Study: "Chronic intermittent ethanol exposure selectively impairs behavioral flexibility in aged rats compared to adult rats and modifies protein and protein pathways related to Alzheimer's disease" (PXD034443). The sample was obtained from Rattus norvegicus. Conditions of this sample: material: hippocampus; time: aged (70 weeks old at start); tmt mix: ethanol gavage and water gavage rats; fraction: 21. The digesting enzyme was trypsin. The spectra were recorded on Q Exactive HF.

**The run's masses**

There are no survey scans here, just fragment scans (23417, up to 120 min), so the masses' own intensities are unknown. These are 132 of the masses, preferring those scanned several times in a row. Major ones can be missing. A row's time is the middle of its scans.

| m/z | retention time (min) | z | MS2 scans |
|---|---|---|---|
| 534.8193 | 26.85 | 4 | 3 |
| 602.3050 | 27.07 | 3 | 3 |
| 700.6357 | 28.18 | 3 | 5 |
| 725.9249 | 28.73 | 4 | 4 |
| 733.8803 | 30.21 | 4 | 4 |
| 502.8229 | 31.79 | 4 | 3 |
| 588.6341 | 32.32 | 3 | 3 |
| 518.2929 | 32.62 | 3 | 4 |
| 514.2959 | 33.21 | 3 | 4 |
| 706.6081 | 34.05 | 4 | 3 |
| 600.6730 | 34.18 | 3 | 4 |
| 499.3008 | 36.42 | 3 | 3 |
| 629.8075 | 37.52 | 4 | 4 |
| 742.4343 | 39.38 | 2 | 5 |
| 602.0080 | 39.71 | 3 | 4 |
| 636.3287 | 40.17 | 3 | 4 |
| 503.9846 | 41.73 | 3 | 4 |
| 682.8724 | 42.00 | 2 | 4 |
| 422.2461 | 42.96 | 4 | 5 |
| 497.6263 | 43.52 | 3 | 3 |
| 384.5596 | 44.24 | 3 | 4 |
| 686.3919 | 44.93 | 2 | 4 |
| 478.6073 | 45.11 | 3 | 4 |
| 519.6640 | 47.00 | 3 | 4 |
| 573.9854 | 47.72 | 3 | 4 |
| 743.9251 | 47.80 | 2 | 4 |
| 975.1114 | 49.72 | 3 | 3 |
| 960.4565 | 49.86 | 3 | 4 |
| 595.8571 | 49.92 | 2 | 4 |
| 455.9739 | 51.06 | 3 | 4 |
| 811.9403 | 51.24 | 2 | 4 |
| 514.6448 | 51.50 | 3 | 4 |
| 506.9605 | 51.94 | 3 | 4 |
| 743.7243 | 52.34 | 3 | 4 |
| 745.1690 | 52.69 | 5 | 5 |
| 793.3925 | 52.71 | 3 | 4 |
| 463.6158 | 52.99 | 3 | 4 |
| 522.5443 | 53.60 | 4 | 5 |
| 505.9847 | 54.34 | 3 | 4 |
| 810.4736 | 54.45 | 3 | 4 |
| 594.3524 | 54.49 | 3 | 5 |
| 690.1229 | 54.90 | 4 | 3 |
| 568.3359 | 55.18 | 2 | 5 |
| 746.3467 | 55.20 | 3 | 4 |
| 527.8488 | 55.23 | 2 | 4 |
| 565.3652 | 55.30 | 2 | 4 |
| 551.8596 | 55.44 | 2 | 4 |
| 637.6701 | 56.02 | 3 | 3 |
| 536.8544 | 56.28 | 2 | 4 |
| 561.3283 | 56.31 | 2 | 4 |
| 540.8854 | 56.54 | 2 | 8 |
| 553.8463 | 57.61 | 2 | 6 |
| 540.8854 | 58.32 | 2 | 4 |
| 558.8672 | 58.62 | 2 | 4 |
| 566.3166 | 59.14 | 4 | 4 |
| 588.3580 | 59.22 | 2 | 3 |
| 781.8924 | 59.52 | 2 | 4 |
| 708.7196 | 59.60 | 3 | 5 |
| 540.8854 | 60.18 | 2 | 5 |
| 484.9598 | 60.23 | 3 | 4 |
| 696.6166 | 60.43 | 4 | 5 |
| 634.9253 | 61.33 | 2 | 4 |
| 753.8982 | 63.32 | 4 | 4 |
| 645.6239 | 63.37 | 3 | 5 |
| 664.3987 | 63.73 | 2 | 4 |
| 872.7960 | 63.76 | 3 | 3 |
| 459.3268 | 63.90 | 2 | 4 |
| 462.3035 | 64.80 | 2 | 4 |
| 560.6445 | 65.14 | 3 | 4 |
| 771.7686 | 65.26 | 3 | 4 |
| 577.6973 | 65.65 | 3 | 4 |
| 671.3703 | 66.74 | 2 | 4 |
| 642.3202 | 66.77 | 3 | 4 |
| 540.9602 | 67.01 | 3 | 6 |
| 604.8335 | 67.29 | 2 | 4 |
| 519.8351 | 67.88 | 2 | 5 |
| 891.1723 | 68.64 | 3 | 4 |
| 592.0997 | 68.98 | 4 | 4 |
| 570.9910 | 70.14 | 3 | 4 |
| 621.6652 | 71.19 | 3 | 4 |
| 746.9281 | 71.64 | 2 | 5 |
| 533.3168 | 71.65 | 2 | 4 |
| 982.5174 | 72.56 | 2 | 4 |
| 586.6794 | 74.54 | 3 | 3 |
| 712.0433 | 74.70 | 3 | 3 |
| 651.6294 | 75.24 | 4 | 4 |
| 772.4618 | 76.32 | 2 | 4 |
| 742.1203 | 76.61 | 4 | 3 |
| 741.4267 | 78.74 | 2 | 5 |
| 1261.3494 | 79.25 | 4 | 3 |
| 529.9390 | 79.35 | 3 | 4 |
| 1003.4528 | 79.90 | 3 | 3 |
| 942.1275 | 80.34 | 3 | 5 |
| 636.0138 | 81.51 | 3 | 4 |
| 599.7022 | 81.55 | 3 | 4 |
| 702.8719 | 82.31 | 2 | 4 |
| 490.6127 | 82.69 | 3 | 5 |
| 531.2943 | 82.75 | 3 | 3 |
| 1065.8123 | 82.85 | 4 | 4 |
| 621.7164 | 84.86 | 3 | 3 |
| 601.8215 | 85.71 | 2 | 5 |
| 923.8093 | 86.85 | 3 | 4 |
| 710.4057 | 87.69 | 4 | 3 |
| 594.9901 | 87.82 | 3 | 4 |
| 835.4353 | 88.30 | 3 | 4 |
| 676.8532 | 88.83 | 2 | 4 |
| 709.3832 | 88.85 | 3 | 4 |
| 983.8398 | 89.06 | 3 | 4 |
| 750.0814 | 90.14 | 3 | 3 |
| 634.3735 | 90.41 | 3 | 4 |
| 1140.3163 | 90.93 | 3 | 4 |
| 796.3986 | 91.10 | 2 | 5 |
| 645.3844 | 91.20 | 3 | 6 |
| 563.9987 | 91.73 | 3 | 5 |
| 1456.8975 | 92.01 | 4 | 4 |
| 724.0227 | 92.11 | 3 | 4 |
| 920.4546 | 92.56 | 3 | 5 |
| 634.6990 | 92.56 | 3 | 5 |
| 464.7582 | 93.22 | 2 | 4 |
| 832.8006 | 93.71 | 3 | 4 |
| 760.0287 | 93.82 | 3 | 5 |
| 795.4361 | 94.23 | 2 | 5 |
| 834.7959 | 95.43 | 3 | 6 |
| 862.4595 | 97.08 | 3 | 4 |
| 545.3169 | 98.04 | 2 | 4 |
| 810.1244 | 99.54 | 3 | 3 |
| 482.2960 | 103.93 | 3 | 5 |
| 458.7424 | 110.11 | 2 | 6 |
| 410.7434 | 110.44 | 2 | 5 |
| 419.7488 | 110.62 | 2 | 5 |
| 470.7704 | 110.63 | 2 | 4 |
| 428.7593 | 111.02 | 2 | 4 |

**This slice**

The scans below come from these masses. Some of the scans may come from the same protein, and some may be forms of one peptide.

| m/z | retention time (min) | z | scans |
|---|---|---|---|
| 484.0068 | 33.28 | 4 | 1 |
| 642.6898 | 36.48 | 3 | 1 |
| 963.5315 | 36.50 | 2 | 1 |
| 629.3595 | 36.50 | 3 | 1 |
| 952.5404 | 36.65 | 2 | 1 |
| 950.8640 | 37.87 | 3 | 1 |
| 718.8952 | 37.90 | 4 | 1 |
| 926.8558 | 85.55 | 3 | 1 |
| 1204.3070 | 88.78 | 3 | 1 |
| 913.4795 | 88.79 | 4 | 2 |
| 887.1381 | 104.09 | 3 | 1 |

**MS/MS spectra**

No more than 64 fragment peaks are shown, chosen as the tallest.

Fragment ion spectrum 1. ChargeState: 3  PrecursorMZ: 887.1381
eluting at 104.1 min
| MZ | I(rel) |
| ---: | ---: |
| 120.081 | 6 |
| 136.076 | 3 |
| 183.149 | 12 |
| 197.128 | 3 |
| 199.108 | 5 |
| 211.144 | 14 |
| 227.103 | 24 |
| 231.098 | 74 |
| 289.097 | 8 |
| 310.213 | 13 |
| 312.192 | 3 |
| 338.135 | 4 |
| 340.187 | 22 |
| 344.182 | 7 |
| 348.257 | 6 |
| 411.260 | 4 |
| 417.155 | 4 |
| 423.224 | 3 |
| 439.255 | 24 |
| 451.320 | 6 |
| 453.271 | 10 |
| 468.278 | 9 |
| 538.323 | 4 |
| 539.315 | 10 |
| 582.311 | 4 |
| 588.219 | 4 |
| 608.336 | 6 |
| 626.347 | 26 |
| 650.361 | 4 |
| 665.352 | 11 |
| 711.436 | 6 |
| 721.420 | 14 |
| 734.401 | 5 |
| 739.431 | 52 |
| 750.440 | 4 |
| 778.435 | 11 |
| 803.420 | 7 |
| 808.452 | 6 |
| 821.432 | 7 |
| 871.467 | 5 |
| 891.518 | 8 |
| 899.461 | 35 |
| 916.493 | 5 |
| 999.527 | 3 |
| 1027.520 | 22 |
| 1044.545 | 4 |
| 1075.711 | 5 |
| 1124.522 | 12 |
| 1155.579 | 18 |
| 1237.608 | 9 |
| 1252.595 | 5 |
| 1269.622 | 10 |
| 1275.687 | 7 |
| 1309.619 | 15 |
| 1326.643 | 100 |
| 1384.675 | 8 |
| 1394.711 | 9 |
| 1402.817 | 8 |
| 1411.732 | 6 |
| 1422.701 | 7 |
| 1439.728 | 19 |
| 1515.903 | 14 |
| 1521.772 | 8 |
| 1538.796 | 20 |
What it could be:
1. [+304.2071]-YASIC[+57.0215]QQNGIVPIVEPEILPD (99%)
From: Fructose-bisphosphate aldolase A (Aldoa, P05065) (or a close relative)
Matched peaks:
b9+ 1326.643
y2+ 231.098
b4+ 739.431
b5+ 899.461
b3+ 626.347
y4-H2O+ 439.255
int. EP 227.103
b6+ 1027.520
int. PEI 340.187
b11+ 1538.796
b10+ 1439.728
b7+ 1155.579
b9-NH3+ 1309.619
int. PI 211.144
b4-H2O+ 721.420
int. IVP 310.213
int. PI-CO 183.149
y6-H2O+ 665.352
b2+ 539.315
b8+ 1269.622
int. PEIL 453.271
b1+ 468.278
int. C[+57.0215]Q 289.097
b11-NH3+ 1521.772
y3+ 344.182
b10-NH3+ 1422.701
b3-H2O+ 608.336
a10+ 1411.732
a4+ 711.436
int. EP-CO 199.108
a5+ 871.467
b8-NH3+ 1252.595
int. C[+57.0215]QQ 417.155
immonium Y 136.076
a6+ 999.527
int. VP 197.128

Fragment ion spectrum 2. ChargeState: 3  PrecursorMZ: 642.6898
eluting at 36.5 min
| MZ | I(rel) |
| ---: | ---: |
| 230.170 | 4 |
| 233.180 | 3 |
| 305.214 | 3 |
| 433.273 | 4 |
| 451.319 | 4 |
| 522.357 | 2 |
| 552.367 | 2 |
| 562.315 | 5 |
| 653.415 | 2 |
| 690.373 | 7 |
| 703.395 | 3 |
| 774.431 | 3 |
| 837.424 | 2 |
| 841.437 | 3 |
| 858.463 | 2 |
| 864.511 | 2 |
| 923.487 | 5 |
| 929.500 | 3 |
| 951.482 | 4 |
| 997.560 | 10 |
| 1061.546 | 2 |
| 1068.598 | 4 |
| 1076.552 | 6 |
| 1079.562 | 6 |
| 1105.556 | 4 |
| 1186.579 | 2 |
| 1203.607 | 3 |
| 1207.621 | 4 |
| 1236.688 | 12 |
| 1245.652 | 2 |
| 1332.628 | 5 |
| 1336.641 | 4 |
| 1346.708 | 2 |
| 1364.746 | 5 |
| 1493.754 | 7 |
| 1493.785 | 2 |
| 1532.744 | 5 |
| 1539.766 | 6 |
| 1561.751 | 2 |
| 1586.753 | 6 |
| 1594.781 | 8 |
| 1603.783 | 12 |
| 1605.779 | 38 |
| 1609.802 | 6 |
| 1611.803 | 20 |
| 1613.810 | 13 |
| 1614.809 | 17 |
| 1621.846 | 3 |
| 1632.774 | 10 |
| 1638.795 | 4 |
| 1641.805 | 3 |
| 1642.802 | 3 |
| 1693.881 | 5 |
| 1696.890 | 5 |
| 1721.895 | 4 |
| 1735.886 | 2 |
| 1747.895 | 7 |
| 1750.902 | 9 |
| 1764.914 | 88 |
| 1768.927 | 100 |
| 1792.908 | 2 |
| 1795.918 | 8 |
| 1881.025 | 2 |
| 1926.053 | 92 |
What it could be: none found

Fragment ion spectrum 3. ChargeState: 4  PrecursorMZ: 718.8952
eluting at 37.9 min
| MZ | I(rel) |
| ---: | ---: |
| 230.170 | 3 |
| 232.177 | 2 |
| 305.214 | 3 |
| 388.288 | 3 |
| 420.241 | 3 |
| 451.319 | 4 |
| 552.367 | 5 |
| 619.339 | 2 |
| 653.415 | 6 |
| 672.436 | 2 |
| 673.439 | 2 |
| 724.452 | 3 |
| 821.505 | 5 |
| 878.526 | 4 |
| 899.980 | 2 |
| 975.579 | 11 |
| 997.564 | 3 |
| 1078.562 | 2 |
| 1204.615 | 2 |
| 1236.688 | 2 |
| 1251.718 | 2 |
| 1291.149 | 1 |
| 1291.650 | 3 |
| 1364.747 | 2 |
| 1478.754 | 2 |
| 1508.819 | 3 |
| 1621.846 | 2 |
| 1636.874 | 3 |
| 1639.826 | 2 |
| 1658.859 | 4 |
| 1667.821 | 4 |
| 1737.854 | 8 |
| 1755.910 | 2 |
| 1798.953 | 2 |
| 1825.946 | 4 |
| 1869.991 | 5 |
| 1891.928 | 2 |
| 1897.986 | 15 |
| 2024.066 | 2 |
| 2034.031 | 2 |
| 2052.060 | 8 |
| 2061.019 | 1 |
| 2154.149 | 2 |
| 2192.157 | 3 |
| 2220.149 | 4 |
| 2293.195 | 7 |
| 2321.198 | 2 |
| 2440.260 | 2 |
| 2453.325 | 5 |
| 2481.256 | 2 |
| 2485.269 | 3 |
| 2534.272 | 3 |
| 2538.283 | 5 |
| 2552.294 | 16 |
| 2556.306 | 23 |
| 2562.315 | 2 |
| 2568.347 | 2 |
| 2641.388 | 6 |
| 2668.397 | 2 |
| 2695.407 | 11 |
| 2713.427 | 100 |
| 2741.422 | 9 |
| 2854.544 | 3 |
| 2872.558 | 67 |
What it could be: no confident match

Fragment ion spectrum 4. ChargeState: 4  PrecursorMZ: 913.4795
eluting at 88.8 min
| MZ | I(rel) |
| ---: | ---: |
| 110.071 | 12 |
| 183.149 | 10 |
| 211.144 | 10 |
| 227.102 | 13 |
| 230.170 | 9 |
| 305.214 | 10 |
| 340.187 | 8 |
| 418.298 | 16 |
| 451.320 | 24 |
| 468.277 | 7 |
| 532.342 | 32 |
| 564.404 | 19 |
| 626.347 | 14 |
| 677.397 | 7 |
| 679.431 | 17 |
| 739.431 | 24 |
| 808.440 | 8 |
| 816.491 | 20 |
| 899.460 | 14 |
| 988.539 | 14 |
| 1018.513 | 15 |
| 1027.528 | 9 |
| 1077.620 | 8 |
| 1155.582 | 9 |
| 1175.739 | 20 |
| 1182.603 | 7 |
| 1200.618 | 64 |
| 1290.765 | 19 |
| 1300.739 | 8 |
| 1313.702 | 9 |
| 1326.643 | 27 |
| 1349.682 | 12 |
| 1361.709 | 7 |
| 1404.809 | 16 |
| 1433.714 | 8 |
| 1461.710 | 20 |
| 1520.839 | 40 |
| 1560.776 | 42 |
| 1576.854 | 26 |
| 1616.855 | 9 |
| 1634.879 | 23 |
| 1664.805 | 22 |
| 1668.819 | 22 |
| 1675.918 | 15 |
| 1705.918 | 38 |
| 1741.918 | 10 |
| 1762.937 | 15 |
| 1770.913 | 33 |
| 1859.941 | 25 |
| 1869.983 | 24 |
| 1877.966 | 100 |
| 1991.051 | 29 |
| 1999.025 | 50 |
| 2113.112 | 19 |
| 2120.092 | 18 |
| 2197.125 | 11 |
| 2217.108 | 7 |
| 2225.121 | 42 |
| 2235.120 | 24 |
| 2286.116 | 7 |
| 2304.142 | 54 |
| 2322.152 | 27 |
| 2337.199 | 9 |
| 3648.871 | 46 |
What it could be: none found

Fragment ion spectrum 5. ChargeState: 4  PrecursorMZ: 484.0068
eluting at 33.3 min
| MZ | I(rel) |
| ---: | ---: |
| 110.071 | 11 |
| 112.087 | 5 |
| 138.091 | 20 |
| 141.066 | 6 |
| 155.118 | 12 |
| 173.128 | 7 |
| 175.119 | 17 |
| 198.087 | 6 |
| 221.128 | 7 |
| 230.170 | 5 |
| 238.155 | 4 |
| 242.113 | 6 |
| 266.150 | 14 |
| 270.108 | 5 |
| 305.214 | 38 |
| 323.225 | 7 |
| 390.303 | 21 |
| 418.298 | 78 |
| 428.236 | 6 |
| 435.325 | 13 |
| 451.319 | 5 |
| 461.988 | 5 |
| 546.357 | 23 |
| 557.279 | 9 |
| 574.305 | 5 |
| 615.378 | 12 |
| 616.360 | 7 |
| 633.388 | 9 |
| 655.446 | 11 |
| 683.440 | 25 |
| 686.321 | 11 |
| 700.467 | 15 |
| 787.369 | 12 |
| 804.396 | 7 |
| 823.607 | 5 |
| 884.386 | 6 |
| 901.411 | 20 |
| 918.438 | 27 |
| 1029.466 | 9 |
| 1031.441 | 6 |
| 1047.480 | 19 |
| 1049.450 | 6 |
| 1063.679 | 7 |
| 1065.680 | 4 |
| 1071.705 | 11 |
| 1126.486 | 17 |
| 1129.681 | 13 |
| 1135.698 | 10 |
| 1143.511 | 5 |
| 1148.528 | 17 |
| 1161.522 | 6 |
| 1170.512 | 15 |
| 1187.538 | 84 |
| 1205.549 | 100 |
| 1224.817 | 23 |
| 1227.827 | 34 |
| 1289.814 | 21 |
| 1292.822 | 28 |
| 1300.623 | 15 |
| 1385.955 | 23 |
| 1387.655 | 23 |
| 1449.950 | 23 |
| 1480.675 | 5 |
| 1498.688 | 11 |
What it could be:
1. [+304.2071]-LQSIGT[-18.0106]ENTEENRR (75%)
2. [+304.2071]-LQSIGTE[-18.0106]NTEENRR (15%)
3. none of these (10%)
Same sequence; the site is what is uncertain.
From: Fructose-bisphosphate aldolase A (Aldoa, P05065)
Matched peaks (best match):
y10+ 1187.538
b1+ 418.298
cleaved tag 305.214
y7+ 918.438
y12+ 1387.655
b2+ 546.357
a1+ 390.303
y7-NH3+ 901.411
y8+ 1047.480
y1+ 175.119
y11+ 1300.623
y10-NH3+ 1170.512
y6-NH3+ 787.369
b3-H2O+ 615.378
y5-NH3+ 686.321
y13-NH3+ 1498.688
y4-NH3+ 557.279
b3+ 633.388
y8-H2O+ 1029.466
y6+ 804.396
b3-NH3+ 616.360
int. GT[-18.0106] 141.066
y3-NH3+ 428.236
int. GT[-18.0106]E 270.108
immonium R-NH3 112.087
y4+ 574.305

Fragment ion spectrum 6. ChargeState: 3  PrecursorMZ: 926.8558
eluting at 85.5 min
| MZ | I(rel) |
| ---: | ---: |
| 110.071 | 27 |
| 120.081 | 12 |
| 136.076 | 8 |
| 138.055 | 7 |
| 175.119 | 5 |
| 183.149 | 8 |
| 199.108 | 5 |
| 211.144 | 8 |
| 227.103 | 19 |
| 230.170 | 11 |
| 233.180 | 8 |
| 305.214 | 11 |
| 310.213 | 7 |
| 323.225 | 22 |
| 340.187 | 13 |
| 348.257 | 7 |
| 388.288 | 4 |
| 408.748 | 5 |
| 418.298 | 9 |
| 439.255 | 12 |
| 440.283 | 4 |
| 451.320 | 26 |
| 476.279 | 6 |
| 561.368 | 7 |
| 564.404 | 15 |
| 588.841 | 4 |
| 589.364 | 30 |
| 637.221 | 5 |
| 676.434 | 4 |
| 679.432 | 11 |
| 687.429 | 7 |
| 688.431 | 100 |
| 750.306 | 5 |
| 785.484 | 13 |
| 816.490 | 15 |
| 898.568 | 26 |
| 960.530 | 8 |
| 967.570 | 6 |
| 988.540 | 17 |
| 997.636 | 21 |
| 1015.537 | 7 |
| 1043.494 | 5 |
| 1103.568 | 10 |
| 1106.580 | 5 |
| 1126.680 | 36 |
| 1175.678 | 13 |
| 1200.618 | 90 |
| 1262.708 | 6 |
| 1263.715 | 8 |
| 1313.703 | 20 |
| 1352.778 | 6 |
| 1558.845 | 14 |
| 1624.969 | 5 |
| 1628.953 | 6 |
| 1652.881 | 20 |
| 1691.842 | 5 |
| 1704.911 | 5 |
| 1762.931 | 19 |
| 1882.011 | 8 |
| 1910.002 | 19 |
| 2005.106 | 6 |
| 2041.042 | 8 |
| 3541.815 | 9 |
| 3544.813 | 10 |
What it could be:
1. [+304.2071]-NGIVPIVEPEILPDGDHDLK[+304.2071] (99%)
From: Fructose-bisphosphate aldolase A (Aldoa, P05065) (or a close relative)
Matched peaks:
b4+ 688.431
y8+ 1200.618
b8+ 1126.680
b3+ 589.364
immonium H 110.071
y1+ 451.320
b6+ 898.568
b7+ 997.636
y12+ 1652.881
y9+ 1313.703
int. EP 227.103
y6+ 988.540
y4+ 816.490
y2+ 564.404
int. PEI 340.187
b5+ 785.484
int. PIVE 439.255
cleaved tag 305.214
y3+ 679.432
y7+ 1103.568
int. PI-CO 183.149
int. PI 211.144
int. IVP 310.213
a3+ 561.368
b2+ 476.279
b10+ 1352.778
y4++ 408.748
int. PDGDHD 637.221
int. EP-CO 199.108

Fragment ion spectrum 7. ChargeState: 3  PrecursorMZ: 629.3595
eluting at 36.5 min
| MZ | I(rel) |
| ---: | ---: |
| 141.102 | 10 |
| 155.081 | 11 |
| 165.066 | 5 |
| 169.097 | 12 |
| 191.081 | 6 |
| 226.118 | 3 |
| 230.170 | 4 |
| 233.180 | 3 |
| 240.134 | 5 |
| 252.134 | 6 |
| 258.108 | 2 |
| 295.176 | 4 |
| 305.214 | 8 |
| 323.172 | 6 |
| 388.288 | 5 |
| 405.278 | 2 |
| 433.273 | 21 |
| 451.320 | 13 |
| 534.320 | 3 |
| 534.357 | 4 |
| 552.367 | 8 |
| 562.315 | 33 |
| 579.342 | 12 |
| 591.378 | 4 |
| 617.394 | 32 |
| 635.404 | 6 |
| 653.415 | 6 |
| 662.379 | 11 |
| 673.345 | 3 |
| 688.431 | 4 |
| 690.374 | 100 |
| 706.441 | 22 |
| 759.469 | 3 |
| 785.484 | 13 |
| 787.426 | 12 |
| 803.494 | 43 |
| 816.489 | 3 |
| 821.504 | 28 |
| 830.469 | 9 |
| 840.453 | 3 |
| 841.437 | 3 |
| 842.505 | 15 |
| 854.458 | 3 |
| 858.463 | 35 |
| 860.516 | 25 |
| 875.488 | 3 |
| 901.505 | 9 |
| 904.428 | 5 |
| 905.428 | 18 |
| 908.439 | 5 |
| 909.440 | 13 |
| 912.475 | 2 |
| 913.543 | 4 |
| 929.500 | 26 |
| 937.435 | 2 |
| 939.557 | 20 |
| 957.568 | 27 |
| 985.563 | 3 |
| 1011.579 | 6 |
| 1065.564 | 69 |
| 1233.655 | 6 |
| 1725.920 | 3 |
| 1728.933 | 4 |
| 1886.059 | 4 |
What it could be: no peptide assigned

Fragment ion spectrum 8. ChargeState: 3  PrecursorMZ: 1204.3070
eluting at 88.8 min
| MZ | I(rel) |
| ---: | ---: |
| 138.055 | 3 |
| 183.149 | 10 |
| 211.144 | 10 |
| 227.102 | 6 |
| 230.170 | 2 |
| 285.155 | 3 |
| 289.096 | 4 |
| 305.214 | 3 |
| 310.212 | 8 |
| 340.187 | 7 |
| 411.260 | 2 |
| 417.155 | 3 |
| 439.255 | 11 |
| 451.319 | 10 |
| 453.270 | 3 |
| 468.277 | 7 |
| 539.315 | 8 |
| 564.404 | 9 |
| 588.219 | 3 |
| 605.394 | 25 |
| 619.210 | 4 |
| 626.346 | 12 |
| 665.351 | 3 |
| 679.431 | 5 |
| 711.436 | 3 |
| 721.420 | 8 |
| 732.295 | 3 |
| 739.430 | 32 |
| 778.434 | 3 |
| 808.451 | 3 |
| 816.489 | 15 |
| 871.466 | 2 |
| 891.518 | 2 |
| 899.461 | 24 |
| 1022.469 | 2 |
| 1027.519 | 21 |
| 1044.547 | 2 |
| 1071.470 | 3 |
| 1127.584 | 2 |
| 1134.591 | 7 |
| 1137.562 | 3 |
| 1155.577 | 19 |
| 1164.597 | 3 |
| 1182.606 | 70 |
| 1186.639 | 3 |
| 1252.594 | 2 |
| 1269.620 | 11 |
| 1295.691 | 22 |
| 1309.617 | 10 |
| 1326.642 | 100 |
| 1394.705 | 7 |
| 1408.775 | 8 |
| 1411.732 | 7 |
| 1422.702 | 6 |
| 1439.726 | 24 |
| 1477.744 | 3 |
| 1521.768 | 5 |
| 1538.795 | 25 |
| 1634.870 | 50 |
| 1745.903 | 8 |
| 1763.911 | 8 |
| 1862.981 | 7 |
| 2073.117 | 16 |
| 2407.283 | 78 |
What it could be:
1. [+304.2071]-YASIC[+57.0215]QQNGIVPIVEPEILPD[-18.0106]GDHDLK[+304.2071] (45%)
2. [+304.2071]-YASIC[+57.0215]QQNGIVPIVEPEILPDGD[-18.0106]HDLK[+304.2071] (40%)
Same sequence; the site is what is uncertain.
From: Fructose-bisphosphate aldolase A (Aldoa, P05065) (or a close relative)
Matched peaks (best match):
b9+ 1326.642
y8+ 1182.606
y12+ 1634.870
b4+ 739.430
b11+ 1538.795
b5+ 899.461
b10+ 1439.726
y9+ 1295.691
b6+ 1027.519
b7+ 1155.577
y16+ 2073.117
y4+ 816.489
b3+ 626.346
b8+ 1269.620
int. PIVE 439.255
b9-NH3+ 1309.617
int. PI 211.144
y1+ 451.319
int. PI-CO 183.149
y2+ 564.404
y10+ 1408.775
b2+ 539.315
int. IVP 310.212
b4-H2O+ 721.420
y13-H2O+ 1745.903
y13+ 1763.911
b1+ 468.277
a10+ 1411.732
int. PEI 340.187
y14+ 1862.981
b10-NH3+ 1422.702
int. EP 227.102
y3+ 679.431
b11-NH3+ 1521.768
int. C[+57.0215]Q 289.096
int. PD[-18.0106]GDHD 619.210
cleaved tag 305.214
y8-H2O+ 1164.597
int. PIVEPE 665.351
a4+ 711.436
int. PEIL 453.270
b7-H2O+ 1137.562
int. C[+57.0215]QQ 417.155
int. NGI 285.155
a5+ 871.466
a7+ 1127.584
b8-NH3+ 1252.594

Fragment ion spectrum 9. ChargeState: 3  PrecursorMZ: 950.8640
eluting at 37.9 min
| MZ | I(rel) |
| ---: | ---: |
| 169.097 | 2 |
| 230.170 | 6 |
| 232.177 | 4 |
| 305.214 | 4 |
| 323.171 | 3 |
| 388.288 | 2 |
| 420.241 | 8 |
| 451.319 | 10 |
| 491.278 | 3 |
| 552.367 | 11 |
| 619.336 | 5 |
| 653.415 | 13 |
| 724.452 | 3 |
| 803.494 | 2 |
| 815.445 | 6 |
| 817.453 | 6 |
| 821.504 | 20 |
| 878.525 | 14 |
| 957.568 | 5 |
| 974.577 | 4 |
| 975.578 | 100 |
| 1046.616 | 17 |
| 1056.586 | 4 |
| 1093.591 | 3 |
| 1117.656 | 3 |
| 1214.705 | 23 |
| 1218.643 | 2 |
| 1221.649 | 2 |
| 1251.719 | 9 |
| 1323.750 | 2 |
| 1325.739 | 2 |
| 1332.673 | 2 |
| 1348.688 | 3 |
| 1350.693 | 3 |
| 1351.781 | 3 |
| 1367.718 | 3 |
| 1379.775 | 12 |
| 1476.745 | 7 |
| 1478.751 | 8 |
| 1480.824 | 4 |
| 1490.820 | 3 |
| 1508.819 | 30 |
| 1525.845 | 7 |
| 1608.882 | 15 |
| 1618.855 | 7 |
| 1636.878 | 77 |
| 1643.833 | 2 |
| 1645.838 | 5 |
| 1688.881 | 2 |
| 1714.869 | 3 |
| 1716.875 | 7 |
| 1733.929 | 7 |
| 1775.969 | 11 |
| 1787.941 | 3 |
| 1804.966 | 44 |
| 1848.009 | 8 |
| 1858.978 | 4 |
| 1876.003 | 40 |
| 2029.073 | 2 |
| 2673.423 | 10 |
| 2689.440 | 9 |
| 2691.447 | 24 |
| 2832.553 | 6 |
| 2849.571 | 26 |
What it could be:
1. [+304.2071]-DAQAEK[+304.2071]QEQPAAPGPATTK[+304.2071] (99%)
From: Cell cycle exit and neuronal differentiation protein 1 (Cend1, Q5FVI4)
Matched peaks:
y7+ 975.578
b9+ 1636.878
b11+ 1804.966
b12+ 1876.003
b8+ 1508.819
y10+ 1214.705
y5+ 821.504
y8+ 1046.616
a9+ 1608.882
y6+ 878.525
y3+ 653.415
b7+ 1379.775
y2+ 552.367
y1+ 451.319
b6+ 1251.719
b1+ 420.241
a12+ 1848.009
b10+ 1733.929
b9-H2O+ 1618.855
b3+ 619.336
y7-H2O+ 957.568
b12-NH3+ 1858.978
a8+ 1480.824
cleaved tag 305.214
b11-NH3+ 1787.941
y4+ 724.452
int. APGP 323.171
a7+ 1351.781
b8-H2O+ 1490.820
y9+ 1117.656
b2+ 491.278
y11-NH3+ 1325.739
int. PA 169.097
y5-H2O+ 803.494

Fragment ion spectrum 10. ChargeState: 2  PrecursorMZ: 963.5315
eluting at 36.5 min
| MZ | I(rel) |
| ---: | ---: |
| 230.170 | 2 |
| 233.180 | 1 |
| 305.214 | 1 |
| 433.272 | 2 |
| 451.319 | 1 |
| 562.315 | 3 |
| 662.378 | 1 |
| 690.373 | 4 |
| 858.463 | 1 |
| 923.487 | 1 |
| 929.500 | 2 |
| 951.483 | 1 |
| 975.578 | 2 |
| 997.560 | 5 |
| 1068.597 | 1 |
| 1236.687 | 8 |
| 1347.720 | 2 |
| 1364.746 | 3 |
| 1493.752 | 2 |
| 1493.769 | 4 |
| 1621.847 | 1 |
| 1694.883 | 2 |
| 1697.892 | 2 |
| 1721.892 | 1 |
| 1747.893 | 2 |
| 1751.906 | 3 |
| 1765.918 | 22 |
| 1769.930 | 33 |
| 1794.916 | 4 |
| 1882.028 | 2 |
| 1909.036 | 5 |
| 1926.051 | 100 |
What it could be: no confident match

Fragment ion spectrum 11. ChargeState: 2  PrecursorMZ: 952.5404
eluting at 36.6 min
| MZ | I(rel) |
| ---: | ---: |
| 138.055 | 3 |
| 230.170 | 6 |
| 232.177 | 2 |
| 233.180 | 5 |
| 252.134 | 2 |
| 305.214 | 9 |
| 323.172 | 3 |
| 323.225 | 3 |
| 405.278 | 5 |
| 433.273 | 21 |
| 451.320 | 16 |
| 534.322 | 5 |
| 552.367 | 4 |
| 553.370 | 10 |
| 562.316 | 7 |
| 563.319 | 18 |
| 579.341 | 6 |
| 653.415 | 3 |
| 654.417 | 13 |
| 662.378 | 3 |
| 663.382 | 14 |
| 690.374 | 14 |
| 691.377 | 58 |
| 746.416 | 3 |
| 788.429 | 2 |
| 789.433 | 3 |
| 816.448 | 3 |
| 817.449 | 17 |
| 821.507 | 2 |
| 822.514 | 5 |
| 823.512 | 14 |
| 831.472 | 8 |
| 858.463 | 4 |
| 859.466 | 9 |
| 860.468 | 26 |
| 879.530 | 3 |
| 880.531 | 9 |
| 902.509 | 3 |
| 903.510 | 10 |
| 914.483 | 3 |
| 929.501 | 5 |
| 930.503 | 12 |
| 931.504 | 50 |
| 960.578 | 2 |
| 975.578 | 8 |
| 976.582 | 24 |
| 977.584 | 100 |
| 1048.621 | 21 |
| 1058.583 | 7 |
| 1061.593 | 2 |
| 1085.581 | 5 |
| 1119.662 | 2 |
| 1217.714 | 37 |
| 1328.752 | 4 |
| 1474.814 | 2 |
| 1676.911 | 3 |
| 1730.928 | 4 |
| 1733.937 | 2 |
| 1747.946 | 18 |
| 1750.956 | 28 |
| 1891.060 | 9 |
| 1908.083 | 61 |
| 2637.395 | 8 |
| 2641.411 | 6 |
Compared with scan 9, the neutral mass is about 946.50 Da lighter. Shared peaks include that scan's y1+, y2+, y3+, y5+ and y7+. Shifted by that mass: that scan's b7+ to 433.273 (b1+ here), b8+ to 562.316 (b2+ here), b9+ to 690.374 (b3+ here), b11+ to 858.463 (b5+ here), b12+ to 929.501 (b6+ here).
What it could be:
1. [+304.2071]-QEQPAAPGPATTK[+304.2071] (90%)
From: Cell cycle exit and neuronal differentiation protein 1 (Cend1, Q5FVI4)
Matched peaks:
b1+ 433.273
y1+ 451.320
b3+ 690.374
cleaved tag 305.214
y7+ 975.578
b2+ 562.316
b6+ 929.501
a1+ 405.278
a2+ 534.322
y2+ 552.367
b5+ 858.463
y3+ 653.415
a3+ 662.378
y5+ 821.507

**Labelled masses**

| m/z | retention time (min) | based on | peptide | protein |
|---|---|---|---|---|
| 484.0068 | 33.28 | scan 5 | [+304.2071]-LQSIGT[-18.0106]ENTEENRR (site uncertain) | Aldoa |
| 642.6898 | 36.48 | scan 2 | no label | - |
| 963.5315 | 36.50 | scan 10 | no label | - |
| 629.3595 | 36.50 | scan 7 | no label | - |
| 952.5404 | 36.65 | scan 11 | [+304.2071]-QEQPAAPGPATTK[+304.2071] | Cend1 |
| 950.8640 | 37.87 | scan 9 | [+304.2071]-DAQAEK[+304.2071]QEQPAAPGPATTK[+304.2071] | Cend1 |
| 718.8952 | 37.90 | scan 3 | no label | - |
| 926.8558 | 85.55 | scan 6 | [+304.2071]-NGIVPIVEPEILPDGDHDLK[+304.2071] | Aldoa (or a close relative) |
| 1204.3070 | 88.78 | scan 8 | [+304.2071]-YASIC[+57.0215]QQNGIVPIVEPEILPD[-18.0106]GDHDLK[+304.2071] (site uncertain) | Aldoa (or a close relative) |
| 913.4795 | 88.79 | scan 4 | no label | - |
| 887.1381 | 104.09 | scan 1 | [+304.2071]-YASIC[+57.0215]QQNGIVPIVEPEILPD | Aldoa (or a close relative) |

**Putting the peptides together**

- Scans 1, 5, 6 and 8: 4 peptides of Fructose-bisphosphate aldolase A (Aldoa, P05065). These scans cover residues 44-57 and 174-200 of its 364 residues. 3 of the peptides could also come from a close relative.
- Scans 9 and 11: 2 peptides of Cell cycle exit and neuronal differentiation protein 1 (Cend1, Q5FVI4). These scans cover residues 43-61 of its 149 residues.